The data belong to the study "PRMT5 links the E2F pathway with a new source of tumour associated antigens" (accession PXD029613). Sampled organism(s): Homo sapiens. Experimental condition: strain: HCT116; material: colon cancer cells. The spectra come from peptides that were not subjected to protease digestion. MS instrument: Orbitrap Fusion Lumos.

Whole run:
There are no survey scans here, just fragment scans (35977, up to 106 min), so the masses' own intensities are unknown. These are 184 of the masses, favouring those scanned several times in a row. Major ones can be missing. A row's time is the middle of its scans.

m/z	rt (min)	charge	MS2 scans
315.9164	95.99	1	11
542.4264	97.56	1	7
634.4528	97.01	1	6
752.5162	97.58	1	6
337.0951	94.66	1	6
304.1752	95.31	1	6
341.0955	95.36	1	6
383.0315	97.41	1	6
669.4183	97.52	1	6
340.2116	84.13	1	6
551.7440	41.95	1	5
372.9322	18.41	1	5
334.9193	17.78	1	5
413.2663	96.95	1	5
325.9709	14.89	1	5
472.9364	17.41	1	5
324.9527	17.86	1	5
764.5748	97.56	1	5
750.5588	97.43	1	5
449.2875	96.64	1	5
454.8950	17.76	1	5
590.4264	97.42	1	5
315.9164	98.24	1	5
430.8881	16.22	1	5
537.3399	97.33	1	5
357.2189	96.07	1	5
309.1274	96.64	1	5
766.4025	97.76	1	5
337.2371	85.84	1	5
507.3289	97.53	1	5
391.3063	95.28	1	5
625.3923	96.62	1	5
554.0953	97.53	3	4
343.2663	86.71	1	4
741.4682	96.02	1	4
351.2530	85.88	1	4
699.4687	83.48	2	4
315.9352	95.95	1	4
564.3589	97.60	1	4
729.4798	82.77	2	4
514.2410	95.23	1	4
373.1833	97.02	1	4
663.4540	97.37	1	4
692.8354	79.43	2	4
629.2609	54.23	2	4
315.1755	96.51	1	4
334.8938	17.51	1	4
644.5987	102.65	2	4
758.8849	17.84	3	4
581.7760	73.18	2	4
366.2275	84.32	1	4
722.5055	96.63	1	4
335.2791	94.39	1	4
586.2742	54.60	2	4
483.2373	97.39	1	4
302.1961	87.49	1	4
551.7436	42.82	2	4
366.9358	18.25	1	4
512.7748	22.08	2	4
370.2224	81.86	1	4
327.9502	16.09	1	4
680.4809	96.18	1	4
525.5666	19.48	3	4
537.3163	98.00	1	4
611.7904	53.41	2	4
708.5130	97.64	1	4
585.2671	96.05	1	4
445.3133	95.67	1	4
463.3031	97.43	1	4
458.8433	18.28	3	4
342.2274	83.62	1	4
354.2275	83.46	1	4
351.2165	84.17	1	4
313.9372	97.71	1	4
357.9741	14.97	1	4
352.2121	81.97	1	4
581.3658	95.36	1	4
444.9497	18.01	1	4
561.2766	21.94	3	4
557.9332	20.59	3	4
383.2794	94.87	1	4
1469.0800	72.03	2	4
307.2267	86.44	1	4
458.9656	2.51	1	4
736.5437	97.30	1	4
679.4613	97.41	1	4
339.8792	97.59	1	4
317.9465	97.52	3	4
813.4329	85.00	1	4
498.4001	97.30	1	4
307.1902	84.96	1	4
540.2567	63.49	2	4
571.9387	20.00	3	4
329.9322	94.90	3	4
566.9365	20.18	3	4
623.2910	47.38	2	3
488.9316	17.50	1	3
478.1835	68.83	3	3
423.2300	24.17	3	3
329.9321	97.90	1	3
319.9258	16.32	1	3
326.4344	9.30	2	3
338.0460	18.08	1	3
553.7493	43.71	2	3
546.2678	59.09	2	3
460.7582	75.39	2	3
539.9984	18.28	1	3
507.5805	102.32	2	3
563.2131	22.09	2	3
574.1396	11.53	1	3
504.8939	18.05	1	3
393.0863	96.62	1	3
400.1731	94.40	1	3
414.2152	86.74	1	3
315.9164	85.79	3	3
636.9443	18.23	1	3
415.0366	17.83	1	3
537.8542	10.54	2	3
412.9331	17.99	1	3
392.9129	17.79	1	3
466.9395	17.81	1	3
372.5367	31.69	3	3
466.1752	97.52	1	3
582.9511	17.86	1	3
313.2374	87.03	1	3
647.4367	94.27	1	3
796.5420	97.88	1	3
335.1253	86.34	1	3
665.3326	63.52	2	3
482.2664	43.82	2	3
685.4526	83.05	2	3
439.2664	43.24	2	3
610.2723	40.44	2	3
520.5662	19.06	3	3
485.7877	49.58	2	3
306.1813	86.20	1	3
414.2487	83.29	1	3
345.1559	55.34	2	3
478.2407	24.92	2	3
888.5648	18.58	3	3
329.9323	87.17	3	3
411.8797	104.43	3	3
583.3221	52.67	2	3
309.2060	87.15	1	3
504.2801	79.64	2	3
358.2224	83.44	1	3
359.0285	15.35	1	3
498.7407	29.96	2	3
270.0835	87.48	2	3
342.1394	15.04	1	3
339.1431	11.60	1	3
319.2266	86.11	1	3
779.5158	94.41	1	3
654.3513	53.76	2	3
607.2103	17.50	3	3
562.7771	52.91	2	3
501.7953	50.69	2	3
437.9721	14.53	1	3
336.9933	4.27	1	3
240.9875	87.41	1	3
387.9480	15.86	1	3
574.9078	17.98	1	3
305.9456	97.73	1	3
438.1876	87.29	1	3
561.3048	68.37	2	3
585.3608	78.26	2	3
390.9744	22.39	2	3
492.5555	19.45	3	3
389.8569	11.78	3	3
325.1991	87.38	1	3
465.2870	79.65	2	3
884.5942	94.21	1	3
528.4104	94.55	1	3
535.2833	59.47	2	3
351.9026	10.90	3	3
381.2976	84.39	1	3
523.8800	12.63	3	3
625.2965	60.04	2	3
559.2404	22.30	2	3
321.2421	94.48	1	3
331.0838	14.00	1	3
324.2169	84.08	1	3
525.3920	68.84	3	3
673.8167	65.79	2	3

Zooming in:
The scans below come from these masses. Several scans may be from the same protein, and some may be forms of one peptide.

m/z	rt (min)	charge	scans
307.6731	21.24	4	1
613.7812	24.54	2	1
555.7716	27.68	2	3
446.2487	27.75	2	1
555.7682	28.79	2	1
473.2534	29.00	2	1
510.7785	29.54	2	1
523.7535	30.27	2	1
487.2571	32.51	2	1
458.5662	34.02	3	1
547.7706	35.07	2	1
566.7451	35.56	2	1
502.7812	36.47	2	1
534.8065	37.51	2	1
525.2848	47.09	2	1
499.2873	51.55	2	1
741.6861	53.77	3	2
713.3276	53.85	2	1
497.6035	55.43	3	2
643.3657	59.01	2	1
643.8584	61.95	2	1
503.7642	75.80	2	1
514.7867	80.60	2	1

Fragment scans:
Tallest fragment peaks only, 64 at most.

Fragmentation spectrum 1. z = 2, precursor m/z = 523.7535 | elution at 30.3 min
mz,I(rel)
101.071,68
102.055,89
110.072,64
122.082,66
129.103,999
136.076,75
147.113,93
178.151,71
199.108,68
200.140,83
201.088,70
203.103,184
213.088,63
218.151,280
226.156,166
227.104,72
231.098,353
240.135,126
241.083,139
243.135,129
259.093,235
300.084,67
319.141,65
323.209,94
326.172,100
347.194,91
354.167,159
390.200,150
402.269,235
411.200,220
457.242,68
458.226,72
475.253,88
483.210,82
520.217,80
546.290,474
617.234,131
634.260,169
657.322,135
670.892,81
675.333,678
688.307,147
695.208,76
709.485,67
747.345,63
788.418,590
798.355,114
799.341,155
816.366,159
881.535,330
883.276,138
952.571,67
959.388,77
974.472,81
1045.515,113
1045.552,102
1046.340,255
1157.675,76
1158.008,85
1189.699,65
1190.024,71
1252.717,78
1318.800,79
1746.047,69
Likeliest peptide: EEIEAQEKA (confidence 99%)
From: DnaJ homolog subfamily C member 8 (DNAJC8, O75937)
Identified fragments:
- 101.071: immonium Q
- 102.055: a1
- 200.140: y2-H2O
- 218.151: y2
- 231.098: a2
- 241.083: b2-H2O
- 259.093: b2
- 347.194: y3
- 354.167: b3-H2O
- 457.242: y4-H2O
- 458.226: y4-NH3
- 475.253: y4
- 483.210: b4-H2O
- 546.290: y5
- 657.322: y6-H2O
- 675.333: y6
- 788.418: y7

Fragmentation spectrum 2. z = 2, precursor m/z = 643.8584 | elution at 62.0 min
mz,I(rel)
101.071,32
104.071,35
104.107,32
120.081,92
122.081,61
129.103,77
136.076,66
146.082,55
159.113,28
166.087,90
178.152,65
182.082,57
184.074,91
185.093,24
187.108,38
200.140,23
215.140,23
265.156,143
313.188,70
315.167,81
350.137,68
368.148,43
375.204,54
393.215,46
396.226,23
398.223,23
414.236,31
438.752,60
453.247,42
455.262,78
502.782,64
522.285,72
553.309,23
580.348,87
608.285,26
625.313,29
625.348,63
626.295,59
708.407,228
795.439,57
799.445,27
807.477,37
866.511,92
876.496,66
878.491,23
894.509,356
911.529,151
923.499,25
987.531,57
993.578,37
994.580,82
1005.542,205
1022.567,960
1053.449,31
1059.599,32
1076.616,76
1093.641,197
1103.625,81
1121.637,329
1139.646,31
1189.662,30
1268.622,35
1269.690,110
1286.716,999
Likeliest peptide: PSKGPLQSVQVF (confidence 99%)
From: Small ribosomal subunit protein uS9 (RPS16, P62249)
Identified fragments:
- 101.071: immonium Q
- 120.081: immonium F
- 159.113: int(SV-CO)
- 166.087: y1
- 185.093: b2
- 187.108: int(SV)
- 265.156: y2
- 313.188: b3
- 315.167: int(QSV)
- 375.204: y3-H2O
- 393.215: y3
- 396.226: int(GPLQ)
- 398.223: b8²⁺
- 414.236: int(SVQV)
- 438.752: b9-H2O²⁺
- 502.782: b10-H2O²⁺
- 580.348: b6
- 708.407: b7
- 795.439: b8
- 866.511: a9
- 876.496: b9-H2O
- 894.509: b9
- 1005.542: b10-NH3
- 1022.567: b10
- 1093.641: a11
- 1103.625: b11-H2O
- 1121.637: b11
- 1189.662: y11
- 1286.716: p

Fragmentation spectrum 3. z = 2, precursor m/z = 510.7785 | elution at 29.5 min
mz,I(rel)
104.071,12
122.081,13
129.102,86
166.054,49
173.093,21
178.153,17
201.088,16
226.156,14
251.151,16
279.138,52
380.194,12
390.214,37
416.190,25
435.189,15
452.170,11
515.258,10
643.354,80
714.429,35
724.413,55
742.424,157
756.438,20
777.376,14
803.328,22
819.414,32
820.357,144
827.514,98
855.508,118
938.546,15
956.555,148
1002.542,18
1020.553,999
Likeliest peptide: SRGDVKVIM(ox) (confidence 99%)
From: 26S proteasome regulatory subunit 4 (PSMC1, P62191)
Identified fragments:
- 166.054: y1
- 279.138: y2
- 416.190: b4
- 515.258: b5
- 643.354: b6
- 714.429: a7
- 724.413: b7-H2O
- 742.424: b7
- 827.514: a8
- 855.508: b8
- 1020.553: p

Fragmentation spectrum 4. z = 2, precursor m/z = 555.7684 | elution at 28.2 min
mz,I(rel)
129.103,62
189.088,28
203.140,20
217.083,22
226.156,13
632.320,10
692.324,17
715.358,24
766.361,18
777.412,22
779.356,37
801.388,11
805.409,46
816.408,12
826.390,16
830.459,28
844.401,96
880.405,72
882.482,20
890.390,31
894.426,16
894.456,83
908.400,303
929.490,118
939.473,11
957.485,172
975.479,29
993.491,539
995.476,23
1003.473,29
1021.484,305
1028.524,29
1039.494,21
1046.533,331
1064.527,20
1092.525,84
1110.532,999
Likeliest peptide: SEKRMM(ox)EIA (confidence 95%); else SEKRM(ox)MEIA (confidence 5%)
The fragments leave the site open.
From: DNA-directed RNA polymerase I subunit RPA49 (POLR1E, Q9GZS1)
Identified fragments, assuming the first:
- 189.088: a2
- 203.140: y2
- 217.083: b2
- 632.320: b5
- 715.358: b6-CH4SO
- 766.361: y6
- 779.356: b6
- 830.459: y7-CH4SO
- 844.401: b7-CH4SO
- 880.405: a7
- 890.390: b7-H2O
- 894.456: y7
- 908.400: b7
- 957.485: b8-CH4SO
- 993.491: a8
- 1003.473: b8-H2O
- 1021.484: b8
- 1110.532: p

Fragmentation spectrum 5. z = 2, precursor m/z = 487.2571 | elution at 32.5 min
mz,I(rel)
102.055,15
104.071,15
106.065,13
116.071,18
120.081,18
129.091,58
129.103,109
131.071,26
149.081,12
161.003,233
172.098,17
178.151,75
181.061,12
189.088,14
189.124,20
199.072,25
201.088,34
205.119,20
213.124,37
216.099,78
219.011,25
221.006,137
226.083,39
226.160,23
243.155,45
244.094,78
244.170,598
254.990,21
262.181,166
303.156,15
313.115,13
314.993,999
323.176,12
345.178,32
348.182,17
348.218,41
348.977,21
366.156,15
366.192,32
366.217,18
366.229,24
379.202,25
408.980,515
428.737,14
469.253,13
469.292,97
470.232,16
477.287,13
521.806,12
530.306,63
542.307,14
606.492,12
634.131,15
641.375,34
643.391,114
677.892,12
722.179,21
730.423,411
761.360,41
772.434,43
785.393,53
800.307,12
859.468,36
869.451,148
Likeliest peptide: NESLNRAVA (confidence 95%)
From: DNA-directed RNA polymerase I subunit RPA49 (POLR1E, Q9GZS1)
Identified fragments:
- 102.055: immonium E
- 189.124: y2
- 216.099: a2
- 226.083: b2-H2O
- 244.094: b2
- 313.115: b3-H2O
- 530.306: y5
- 643.391: y6
- 730.423: y7
- 785.393: b7
- 859.468: y8

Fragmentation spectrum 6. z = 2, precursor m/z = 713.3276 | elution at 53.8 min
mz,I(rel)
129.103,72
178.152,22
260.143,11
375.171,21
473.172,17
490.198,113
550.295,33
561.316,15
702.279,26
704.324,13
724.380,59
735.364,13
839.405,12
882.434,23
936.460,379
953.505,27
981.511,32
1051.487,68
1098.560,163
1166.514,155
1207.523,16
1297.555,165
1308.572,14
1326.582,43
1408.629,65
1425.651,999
Likeliest peptide: KMDDPDYWRTV (confidence 99%)
From: Ribosome biogenesis protein BOP1 (BOP1, Q14137)
Identified fragments:
- 260.143: b2
- 375.171: b3
- 473.172: b4-NH3
- 490.198: b4
- 561.316: y4
- 702.279: b6
- 704.324: p-H2O²⁺
- 724.380: y5
- 839.405: y6
- 936.460: y7
- 1051.487: y8
- 1166.514: y9
- 1207.523: b9
- 1297.555: y10
- 1308.572: b10
- 1425.651: p

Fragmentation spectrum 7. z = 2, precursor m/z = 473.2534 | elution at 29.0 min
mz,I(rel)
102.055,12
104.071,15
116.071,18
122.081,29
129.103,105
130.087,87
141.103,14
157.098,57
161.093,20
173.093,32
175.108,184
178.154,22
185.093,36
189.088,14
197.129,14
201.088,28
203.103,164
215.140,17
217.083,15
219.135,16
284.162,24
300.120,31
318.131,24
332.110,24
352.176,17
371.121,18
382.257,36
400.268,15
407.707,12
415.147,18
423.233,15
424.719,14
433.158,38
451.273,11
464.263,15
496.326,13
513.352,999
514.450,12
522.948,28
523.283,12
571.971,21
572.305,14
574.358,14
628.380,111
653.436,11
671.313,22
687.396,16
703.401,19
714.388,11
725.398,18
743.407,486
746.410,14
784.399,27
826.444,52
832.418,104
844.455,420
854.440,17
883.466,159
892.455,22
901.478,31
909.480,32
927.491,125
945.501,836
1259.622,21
Likeliest peptide: TTDDPRKL (confidence 99%)
From: Cell division cycle 5-like protein (CDC5L, Q99459)
Identified fragments:
- 175.108: a2
- 185.093: b2-H2O
- 189.088: int(TD-CO)
- 203.103: b2
- 217.083: int(TD)
- 300.120: b3-H2O
- 318.131: b3
- 332.110: int(TDD)
- 382.257: int(PRK)
- 407.707: b7²⁺
- 415.147: b4-H2O
- 433.158: b4
- 496.326: y4-NH3
- 513.352: y4
- 628.380: y5
- 725.398: y6-H2O
- 743.407: y6
- 826.444: y7-H2O
- 844.455: y7
- 945.501: p

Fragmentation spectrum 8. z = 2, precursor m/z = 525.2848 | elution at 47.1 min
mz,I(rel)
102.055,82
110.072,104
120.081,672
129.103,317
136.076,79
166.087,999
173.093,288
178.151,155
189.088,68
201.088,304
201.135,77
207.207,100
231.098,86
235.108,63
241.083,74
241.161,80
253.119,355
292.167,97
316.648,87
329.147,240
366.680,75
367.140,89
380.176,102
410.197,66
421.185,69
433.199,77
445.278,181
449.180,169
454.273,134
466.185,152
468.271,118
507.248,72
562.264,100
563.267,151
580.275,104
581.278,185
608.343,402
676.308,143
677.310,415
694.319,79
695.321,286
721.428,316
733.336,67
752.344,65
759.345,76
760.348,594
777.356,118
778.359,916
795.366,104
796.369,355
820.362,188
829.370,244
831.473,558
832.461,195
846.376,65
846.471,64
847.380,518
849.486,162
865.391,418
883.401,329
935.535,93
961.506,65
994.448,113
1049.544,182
Likeliest peptide: AEQLYKLNA (confidence 99%)
From: Mitogen-activated protein kinase kinase kinase 6 (MAP3K6, O95382)
Identified fragments:
- 102.055: immonium E
- 136.076: immonium Y
- 173.093: a2
- 201.088: b2
- 329.147: b3
- 445.278: y4
- 608.343: y5
- 721.428: y6
- 832.461: y7-NH3
- 846.471: b7
- 849.486: y7
- 961.506: y8-NH3

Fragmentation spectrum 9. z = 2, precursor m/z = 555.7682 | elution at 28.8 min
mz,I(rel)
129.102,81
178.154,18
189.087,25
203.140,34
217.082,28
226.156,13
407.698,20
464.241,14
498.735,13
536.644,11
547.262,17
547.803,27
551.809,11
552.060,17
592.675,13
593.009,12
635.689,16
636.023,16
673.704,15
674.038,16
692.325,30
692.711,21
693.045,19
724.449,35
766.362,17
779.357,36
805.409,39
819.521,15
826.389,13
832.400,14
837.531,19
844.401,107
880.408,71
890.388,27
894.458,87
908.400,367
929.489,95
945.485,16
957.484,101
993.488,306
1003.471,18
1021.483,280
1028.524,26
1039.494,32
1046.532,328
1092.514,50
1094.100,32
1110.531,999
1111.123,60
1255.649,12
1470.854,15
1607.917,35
The same precursor as scan 4. A modification may sit on another residue here, which would move the fragments between the two sites. Recurring here: that scan's b2, b6, b7, b8, y2, y6 and y7.
Likeliest peptide: SEKRM(ox)MEIA (confidence 65%); else SEKRMM(ox)EIA (confidence 35%)
The fragments leave the site open.
From: DNA-directed RNA polymerase I subunit RPA49 (POLR1E, Q9GZS1)
Identified fragments, assuming the first:
- 189.087: a2
- 203.140: y2
- 217.082: b2
- 547.262: p-NH3²⁺
- 766.362: y6
- 779.357: b6
- 844.401: b7-CH4SO
- 880.408: a7
- 890.388: b7-H2O
- 894.458: y7
- 908.400: b7
- 957.484: b8-CH4SO
- 993.488: a8
- 1003.471: b8-H2O
- 1021.483: b8
- 1110.531: p

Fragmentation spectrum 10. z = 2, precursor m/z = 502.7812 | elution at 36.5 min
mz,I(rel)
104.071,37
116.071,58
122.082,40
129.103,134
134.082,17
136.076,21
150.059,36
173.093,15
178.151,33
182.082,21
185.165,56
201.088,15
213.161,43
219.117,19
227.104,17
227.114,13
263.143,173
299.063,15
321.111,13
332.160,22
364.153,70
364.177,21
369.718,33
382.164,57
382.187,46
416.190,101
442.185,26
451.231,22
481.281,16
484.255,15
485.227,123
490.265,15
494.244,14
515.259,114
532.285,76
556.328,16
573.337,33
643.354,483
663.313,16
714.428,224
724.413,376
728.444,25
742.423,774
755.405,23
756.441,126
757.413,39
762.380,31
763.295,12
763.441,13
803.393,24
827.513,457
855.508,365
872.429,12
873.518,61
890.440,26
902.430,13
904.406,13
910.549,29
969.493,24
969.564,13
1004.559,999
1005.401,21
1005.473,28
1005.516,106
Against scan 3, this peptide measures about 15.99 Da lighter. The peaks in common include scan 3's b4, b5, b6, b7 and b8. Shifted by that mass: scan 3's y1 to 150.059, y2 to 263.143.
Likeliest peptide: SRGDVKVIM (confidence 98%)
From: 26S proteasome regulatory subunit 4 (PSMC1, P62191)
Identified fragments:
- 150.059: y1
- 185.165: int(VI-CO)
- 213.161: int(VI)
- 227.114: b2-NH3
- 263.143: y2
- 416.190: b4
- 515.259: b5
- 643.354: b6
- 714.428: a7
- 724.413: b7-H2O
- 742.423: b7
- 827.513: a8
- 855.508: b8
- 1004.559: p

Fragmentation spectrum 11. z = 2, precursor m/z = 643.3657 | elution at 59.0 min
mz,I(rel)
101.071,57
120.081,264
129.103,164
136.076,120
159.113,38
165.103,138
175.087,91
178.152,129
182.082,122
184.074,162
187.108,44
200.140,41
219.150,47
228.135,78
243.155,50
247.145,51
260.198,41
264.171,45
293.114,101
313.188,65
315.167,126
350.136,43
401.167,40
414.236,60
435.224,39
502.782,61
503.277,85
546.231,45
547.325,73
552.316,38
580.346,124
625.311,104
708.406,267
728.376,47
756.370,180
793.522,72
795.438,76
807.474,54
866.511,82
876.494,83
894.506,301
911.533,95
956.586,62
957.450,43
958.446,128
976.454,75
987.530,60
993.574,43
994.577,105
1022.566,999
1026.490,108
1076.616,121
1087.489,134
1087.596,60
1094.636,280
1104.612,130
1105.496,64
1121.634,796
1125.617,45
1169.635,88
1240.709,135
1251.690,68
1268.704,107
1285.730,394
Relative to scan 2, the neutral mass is about 0.99 Da lighter. The peaks in common include scan 2's b3, b6, b7, b8, b9, b10 and b11. Moved by the same mass: that scan's y1 to 165.103, y2 to 264.171.
Likeliest peptide: PSKGPLQSVQVF-(amid) (confidence 99%)
From: Small ribosomal subunit protein uS9 (RPS16, P62249)
Identified fragments:
- 101.071: immonium Q
- 120.081: immonium F
- 159.113: int(SV-CO)
- 165.103: y1
- 187.108: int(SV)
- 200.140: int(VQ-CO)
- 228.135: int(VQ)
- 264.171: y2
- 313.188: b3
- 315.167: int(QSV)
- 414.236: int(SVQV)
- 502.782: b10-H2O²⁺
- 503.277: b10-NH3²⁺
- 552.316: b11-H2O²⁺
- 580.346: b6
- 708.406: b7
- 795.438: b8
- 866.511: a9
- 876.494: b9-H2O
- 894.506: b9
- 994.577: a10
- 1022.566: b10
- 1104.612: b11-NH3
- 1121.634: b11
- 1285.730: p

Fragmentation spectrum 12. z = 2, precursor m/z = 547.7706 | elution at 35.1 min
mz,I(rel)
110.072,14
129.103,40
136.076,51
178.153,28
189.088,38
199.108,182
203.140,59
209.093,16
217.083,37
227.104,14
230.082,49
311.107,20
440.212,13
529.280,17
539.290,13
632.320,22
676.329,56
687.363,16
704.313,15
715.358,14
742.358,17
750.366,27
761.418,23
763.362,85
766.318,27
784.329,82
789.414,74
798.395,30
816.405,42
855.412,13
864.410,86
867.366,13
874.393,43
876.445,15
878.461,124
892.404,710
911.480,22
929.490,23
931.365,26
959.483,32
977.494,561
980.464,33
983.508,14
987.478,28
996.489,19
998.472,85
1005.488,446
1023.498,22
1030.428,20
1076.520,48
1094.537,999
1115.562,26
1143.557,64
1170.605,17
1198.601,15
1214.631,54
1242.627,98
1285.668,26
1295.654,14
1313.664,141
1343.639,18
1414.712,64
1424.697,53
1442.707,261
Relative to scan 4, this peptide measures about 16.00 Da lighter. Shared peaks include scan 4's b2, b5 and y2. Moved by the same mass: scan 4's b6 to 763.362, b7 to 892.404, b8 to 1005.488, y6 to 750.366, y7 to 878.461.
Likeliest peptide: SEKRMMEIA (confidence 99%)
From: DNA-directed RNA polymerase I subunit RPA49 (POLR1E, Q9GZS1)
Identified fragments:
- 189.088: a2
- 203.140: y2
- 217.083: b2
- 632.320: b5
- 750.366: y6
- 763.362: b6
- 864.410: a7
- 874.393: b7-H2O
- 878.461: y7
- 892.404: b7
- 977.494: a8
- 987.478: b8-H2O
- 1005.488: b8
- 1094.537: p

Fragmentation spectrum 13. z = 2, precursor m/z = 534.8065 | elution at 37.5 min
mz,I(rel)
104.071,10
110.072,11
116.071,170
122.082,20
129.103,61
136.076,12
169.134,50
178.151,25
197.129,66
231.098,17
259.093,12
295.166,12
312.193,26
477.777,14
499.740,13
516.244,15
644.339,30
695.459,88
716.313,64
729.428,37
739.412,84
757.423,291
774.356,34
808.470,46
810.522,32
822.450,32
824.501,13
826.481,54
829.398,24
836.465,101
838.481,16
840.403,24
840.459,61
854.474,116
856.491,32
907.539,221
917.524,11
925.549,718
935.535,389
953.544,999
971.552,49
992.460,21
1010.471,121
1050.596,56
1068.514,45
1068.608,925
Likeliest peptide: EETRKIPVP (confidence 99%)
From: RNA-binding protein PNO1 (PNO1, Q9NRX1)
Identified fragments:
- 116.071: y1
- 197.129: y2-H2O
- 231.098: a2
- 259.093: b2
- 312.193: y3
- 516.244: b4
- 644.339: b5
- 729.428: a6
- 739.412: b6-H2O
- 757.423: b6
- 810.522: y7
- 826.481: a7
- 836.465: b7-H2O
- 854.474: b7
- 925.549: a8
- 935.535: b8-H2O
- 953.544: b8
- 1068.608: p

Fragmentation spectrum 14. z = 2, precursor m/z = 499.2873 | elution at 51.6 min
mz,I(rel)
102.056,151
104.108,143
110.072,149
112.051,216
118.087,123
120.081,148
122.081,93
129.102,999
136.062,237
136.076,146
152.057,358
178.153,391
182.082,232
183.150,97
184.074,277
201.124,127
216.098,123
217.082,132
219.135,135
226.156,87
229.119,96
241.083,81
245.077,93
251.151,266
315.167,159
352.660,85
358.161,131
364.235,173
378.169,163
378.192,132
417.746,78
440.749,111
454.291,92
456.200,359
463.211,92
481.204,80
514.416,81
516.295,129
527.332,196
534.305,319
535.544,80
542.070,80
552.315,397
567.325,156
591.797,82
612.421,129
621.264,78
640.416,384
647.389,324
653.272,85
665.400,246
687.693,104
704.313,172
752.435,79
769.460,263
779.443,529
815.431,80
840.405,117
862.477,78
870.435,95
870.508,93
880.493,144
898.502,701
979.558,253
Likeliest peptide: HLISTINTV (confidence 95%)
From: ATP-dependent DNA helicase DDX31 (DDX31, Q9H8H2)
Identified fragments:
- 110.072: immonium H
- 118.087: y1
- 201.124: y2-H2O
- 219.135: y2
- 251.151: b2
- 315.167: y3-H2O
- 364.235: b3
- 440.749: b8²⁺
- 534.305: b5-H2O
- 552.315: b5
- 647.389: b6-H2O
- 665.400: b6
- 779.443: b7
- 862.477: b8-H2O
- 880.493: b8

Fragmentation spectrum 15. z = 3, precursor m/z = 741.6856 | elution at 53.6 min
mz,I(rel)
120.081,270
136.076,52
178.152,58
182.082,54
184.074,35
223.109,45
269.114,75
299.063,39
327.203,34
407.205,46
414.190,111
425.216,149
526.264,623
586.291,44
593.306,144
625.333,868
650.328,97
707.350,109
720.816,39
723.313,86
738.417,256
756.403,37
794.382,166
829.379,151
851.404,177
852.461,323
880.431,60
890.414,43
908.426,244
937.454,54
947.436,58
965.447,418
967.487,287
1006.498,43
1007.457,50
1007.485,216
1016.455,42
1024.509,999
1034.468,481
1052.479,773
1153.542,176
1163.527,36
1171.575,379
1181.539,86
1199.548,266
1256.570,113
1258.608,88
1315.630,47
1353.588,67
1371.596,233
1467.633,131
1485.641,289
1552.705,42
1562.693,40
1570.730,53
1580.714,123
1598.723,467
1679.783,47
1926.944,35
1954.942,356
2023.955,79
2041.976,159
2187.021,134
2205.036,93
Likeliest peptide: SYRSVGGSGGGSFGDNLVTRSY (confidence 99%)
From: Prelamin-A/C (LMNA, P02545)
Identified fragments:
- 120.081: immonium F
- 136.076: immonium Y
- 182.082: y1
- 223.109: a2
- 269.114: y2
- 327.203: int(NLV)
- 407.205: b3
- 425.216: y3
- 526.264: y4
- 586.291: y10²⁺
- 593.306: b5
- 625.333: y5
- 650.328: b6
- 707.350: b7
- 738.417: y6
- 794.382: b8
- 851.404: b9
- 852.461: y7
- 880.431: a10
- 890.414: b10-H2O
- 908.426: b10
- 937.454: a11
- 947.436: b11-H2O
- 965.447: b11
- 967.487: y8
- 1006.498: y9-H2O
- 1007.485: y9-NH3
- 1024.509: y9
- 1034.468: b12-H2O
- 1052.479: b12
- 1171.575: y10
- 1181.539: b13-H2O
- 1199.548: b13
- 1256.570: b14
- 1258.608: y11
- 1315.630: y12
- 1353.588: b15-H2O
- 1371.596: b15
- 1467.633: b16-H2O
- 1485.641: b16
- 1570.730: a17
- 1580.714: b17-H2O
- 1598.723: b17
- 1679.783: b18-H2O
- 1926.944: a20
- 1954.942: b20
- 2023.955: b21-H2O
- 2041.976: b21

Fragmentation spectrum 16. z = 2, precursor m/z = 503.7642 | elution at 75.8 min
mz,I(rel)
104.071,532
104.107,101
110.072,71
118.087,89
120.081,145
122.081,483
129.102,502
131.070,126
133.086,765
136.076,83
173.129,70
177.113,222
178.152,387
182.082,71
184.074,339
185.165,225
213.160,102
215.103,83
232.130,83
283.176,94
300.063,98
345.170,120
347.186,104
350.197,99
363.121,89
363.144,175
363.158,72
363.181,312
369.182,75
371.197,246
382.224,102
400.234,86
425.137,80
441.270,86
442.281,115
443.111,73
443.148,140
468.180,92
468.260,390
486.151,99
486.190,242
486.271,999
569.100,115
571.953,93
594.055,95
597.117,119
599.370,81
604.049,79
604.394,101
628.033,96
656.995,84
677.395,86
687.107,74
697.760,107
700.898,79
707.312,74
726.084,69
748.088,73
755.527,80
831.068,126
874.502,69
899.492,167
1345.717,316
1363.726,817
Likeliest peptide: unknown

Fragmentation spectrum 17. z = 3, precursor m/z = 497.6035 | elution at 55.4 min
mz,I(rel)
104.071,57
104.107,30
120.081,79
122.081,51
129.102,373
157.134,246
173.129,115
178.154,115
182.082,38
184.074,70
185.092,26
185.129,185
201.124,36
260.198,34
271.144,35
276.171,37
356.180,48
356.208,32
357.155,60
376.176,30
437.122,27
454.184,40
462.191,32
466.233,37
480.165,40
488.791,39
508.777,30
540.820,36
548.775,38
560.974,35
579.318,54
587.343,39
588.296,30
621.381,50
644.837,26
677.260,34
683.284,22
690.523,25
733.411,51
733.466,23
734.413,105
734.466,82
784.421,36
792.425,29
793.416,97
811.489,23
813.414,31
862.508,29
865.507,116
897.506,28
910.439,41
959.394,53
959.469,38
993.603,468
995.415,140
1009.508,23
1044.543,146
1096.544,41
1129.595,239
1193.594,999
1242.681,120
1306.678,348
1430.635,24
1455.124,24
Likeliest peptide: ALLPSVKEDKM(ox)LM (confidence 85%); else something unlisted (confidence 15%)
From: Exostosin-like 2 (EXTL2, Q9UBQ6)
Identified fragments:
- 157.134: a2
- 185.129: b2
- 548.775: y9²⁺
- 588.296: y10-H2O²⁺
- 644.837: y11-H2O²⁺
- 910.439: y7
- 1009.508: y8
- 1096.544: y9
- 1129.595: y10-CH4SO
- 1193.594: y10
- 1242.681: y11-CH4SO
- 1306.678: y11

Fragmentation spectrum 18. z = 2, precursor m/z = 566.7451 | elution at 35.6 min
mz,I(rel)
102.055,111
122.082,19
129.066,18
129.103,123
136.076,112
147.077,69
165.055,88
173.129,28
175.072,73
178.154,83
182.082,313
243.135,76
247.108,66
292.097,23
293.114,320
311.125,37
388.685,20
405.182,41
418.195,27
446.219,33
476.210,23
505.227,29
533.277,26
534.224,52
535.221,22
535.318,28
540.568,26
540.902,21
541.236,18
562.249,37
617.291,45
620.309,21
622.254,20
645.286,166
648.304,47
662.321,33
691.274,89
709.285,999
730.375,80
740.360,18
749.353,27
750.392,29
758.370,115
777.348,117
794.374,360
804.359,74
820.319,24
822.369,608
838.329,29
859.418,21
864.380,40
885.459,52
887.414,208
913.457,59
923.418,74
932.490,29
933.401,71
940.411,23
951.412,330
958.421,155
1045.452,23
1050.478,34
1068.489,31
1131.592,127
Likeliest peptide: SSDKSGM(ox)IEY (confidence 99%)
From: Peptidylprolyl isomerase domain and WD repeat-containing protein 1 (PPWD1, Q96BP3)
Identified fragments:
- 102.055: immonium E
- 136.076: immonium Y
- 147.077: a2
- 175.072: b2
- 182.082: y1
- 243.135: int(IE)
- 292.097: int(SGM(ox))
- 293.114: y2-H2O
- 311.125: y2
- 405.182: int(SGM(ox)I)
- 418.195: b4
- 476.210: b9²⁺
- 505.227: b5
- 562.249: b6
- 645.286: b7-CH4SO
- 691.274: b7-H2O
- 709.285: b7
- 758.370: b8-CH4SO
- 794.374: a8
- 804.359: b8-H2O
- 822.369: b8
- 887.414: b9-CH4SO
- 923.418: a9
- 933.401: b9-H2O
- 940.411: y8-H2O
- 951.412: b9
- 958.421: y8
- 1045.452: y9

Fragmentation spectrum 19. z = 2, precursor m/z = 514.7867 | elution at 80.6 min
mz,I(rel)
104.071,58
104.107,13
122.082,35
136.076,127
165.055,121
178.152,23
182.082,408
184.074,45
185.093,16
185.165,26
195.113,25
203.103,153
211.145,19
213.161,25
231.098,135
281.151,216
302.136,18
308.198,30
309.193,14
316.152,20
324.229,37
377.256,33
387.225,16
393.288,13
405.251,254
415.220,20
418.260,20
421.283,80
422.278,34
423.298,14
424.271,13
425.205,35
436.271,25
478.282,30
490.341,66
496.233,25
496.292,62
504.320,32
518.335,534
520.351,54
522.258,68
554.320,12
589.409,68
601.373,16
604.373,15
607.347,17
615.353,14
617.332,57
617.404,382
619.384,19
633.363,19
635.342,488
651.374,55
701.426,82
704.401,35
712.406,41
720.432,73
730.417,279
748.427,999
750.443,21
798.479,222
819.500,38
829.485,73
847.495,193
Likeliest peptide: TEPPPLLVY (confidence 99%)
From: Pre-mRNA-processing-splicing factor 8 (PRPF8, Q6P2Q9)
Identified fragments:
- 136.076: immonium Y
- 182.082: y1
- 185.165: int(LV-CO)
- 195.113: int(PP)
- 203.103: a2
- 211.145: int(PL)
- 213.161: int(LV)
- 231.098: b2
- 281.151: y2
- 308.198: int(PPL)
- 324.229: int(PLL)
- 405.251: int(PPPL)
- 421.283: int(PPLL)
- 423.298: int(PLLV)
- 425.205: b4
- 518.335: int(PPPLL)
- 520.351: int(PPLLV)
- 522.258: b5
- 604.373: y5
- 607.347: a6
- 617.332: b6-H2O
- 617.404: int(PPPLLV)
- 635.342: b6
- 701.426: y6
- 720.432: a7
- 730.417: b7-H2O
- 748.427: b7
- 798.479: y7
- 819.500: a8
- 829.485: b8-H2O
- 847.495: b8

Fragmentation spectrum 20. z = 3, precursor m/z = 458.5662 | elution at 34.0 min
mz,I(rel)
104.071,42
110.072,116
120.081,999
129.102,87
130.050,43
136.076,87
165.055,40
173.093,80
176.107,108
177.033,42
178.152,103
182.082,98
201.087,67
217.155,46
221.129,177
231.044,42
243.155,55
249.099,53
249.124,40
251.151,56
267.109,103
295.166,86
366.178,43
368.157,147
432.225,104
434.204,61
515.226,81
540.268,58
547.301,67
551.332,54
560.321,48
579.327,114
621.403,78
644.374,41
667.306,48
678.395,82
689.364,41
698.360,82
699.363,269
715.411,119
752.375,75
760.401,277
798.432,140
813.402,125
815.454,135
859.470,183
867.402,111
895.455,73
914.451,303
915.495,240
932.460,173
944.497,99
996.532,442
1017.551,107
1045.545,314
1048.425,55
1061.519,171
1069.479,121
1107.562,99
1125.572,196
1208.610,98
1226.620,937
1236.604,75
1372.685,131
Likeliest peptide: FTEHVAEKHIY (confidence 99%)
From: CDK2-associated and cullin domain-containing protein 1 (CACUL1, Q86Y37)
Identified fragments:
- 110.072: immonium H
- 120.081: immonium F
- 136.076: immonium Y
- 173.093: int(AE-CO)
- 182.082: y1
- 201.087: int(AE)
- 221.129: a2
- 249.099: int(EH-H2O)
- 249.124: b2
- 251.151: int(HI)
- 267.109: int(EH)
- 295.166: y2
- 366.178: int(EHV)
- 368.157: int(TEH)
- 432.225: y3
- 515.226: b4
- 540.268: b9²⁺
- 560.321: y4
- 689.364: y5
- 760.401: y6
- 859.470: y7
- 996.532: y8
- 1061.519: b9-H2O
- 1107.562: y9-H2O
- 1125.572: y9
- 1208.610: y10-H2O
- 1226.620: y10

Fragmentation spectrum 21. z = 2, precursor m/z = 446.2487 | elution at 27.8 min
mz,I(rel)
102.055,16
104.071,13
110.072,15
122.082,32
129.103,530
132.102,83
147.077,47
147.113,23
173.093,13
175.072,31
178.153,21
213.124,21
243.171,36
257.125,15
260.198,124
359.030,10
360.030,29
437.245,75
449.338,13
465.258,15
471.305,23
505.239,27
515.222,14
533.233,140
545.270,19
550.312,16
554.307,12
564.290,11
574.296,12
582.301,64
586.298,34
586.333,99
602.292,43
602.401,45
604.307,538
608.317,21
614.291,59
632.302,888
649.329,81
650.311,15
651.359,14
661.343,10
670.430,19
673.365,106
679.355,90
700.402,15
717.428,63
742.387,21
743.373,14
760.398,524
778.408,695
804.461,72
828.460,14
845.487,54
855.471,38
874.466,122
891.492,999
Likeliest peptide: SSDRSVKI (confidence 99%)
From: Protein SEC13 homolog (SEC13, P55735)
Identified fragments:
- 132.102: y1
- 147.077: a2
- 175.072: b2
- 243.171: y2-NH3
- 260.198: y2
- 437.245: p-H2O²⁺
- 471.305: int(RSVK)
- 505.239: a5
- 515.222: b5-H2O
- 533.233: b5
- 602.401: y5
- 604.307: a6
- 614.291: b6-H2O
- 632.302: b6
- 700.402: y6-NH3
- 717.428: y6
- 742.387: b7-H2O
- 743.373: b7-NH3
- 760.398: b7
- 804.461: y7
- 891.492: p

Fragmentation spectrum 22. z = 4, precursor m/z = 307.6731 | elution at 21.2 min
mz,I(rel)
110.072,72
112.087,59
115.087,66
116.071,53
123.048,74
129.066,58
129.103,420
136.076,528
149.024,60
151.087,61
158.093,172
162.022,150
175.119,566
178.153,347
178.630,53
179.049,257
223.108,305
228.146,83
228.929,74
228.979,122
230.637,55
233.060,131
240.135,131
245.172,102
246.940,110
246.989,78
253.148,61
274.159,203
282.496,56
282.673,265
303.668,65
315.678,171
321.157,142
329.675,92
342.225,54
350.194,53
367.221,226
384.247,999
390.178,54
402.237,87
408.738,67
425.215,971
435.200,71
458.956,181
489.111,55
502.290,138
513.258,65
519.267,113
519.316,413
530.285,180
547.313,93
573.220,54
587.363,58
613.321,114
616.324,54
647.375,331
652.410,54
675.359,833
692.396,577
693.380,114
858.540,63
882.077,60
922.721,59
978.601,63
Likeliest peptide: RARYQKSYR (confidence 99%)
From: Small ribosomal subunit protein uS9 (RPS16, P62249)
Identified fragments:
- 112.087: immonium R-NH3
- 136.076: immonium Y
- 158.093: y1-NH3
- 175.119: y1
- 228.146: b2
- 274.159: b4²⁺
- 321.157: y2-NH3
- 329.675: b5-NH3²⁺
- 367.221: b3-NH3
- 384.247: b3
- 402.237: b6²⁺
- 425.215: y3
- 519.267: int(ARYQ)
- 519.316: a4
- 530.285: b4-NH3
- 547.313: b4

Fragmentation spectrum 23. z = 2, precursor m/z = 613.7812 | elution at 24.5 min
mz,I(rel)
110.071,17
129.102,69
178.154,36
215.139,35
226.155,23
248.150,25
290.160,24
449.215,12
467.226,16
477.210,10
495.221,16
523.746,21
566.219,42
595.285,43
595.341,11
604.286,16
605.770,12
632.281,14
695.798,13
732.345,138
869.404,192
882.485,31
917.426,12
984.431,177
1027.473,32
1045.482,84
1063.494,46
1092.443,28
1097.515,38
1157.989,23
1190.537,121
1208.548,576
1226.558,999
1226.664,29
Likeliest peptide: EIDHHREQY (confidence 99%)
From: Coiled-coil domain-containing protein 57 (CCDC57, Q2TAC2)
Identified fragments:
- 110.071: immonium H
- 215.139: a2
- 467.226: a4
- 477.210: b4-H2O
- 495.221: b4
- 595.285: y4
- 604.286: a5
- 632.281: b5
- 732.345: y5
- 869.404: y6
- 917.426: b7
- 984.431: y7
- 1027.473: b8-H2O
- 1045.482: b8
- 1097.515: y8
- 1226.558: p

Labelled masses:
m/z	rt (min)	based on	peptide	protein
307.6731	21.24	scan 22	RARYQKSYR	RPS16
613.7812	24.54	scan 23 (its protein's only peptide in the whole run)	EIDHHREQY	CCDC57 (rests on one peptide)
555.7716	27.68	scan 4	SEKRMM(ox)EIA (site uncertain)	POLR1E
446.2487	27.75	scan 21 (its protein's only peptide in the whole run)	SSDRSVKI	SEC13 (rests on one peptide)
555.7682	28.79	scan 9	SEKRM(ox)MEIA (site uncertain)	POLR1E
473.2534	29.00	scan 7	TTDDPRKL	CDC5L
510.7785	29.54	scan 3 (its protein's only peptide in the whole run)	SRGDVKVIM(ox)	PSMC1 (rests on one peptide)
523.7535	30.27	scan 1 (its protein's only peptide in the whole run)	EEIEAQEKA	DNAJC8 (rests on one peptide)
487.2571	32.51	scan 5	NESLNRAVA	POLR1E
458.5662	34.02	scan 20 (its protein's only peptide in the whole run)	FTEHVAEKHIY	CACUL1 (rests on one peptide)
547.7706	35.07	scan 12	SEKRMMEIA	POLR1E
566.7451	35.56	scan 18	SSDKSGM(ox)IEY	PPWD1
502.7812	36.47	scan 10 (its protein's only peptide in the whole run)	SRGDVKVIM	PSMC1 (rests on one peptide)
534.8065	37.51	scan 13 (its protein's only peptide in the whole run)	EETRKIPVP	PNO1 (rests on one peptide)
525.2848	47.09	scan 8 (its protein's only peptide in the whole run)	AEQLYKLNA	MAP3K6 (rests on one peptide)
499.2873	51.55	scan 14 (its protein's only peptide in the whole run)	HLISTINTV	DDX31 (rests on one peptide)
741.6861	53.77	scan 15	SYRSVGGSGGGSFGDNLVTRSY	LMNA
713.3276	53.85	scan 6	KMDDPDYWRTV	BOP1
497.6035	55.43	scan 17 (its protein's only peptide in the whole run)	ALLPSVKEDKM(ox)LM	EXTL2 (rests on one peptide)
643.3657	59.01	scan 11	PSKGPLQSVQVF-(amid)	RPS16
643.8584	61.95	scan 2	PSKGPLQSVQVF	RPS16
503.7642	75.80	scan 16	unknown	-
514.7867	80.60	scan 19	TEPPPLLVY	PRPF8

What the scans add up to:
- Scans 2, 11 and 22: 2 peptides of Small ribosomal subunit protein uS9 (RPS16, P62249). These scans cover residues 2-13 and 138-146 of its 146 residues.
- Scans 4, 5, 9 and 12: 2 peptides of DNA-directed RNA polymerase I subunit RPA49 (POLR1E, Q9GZS1). These scans cover residues 161-169 and 364-372 of its 419 residues.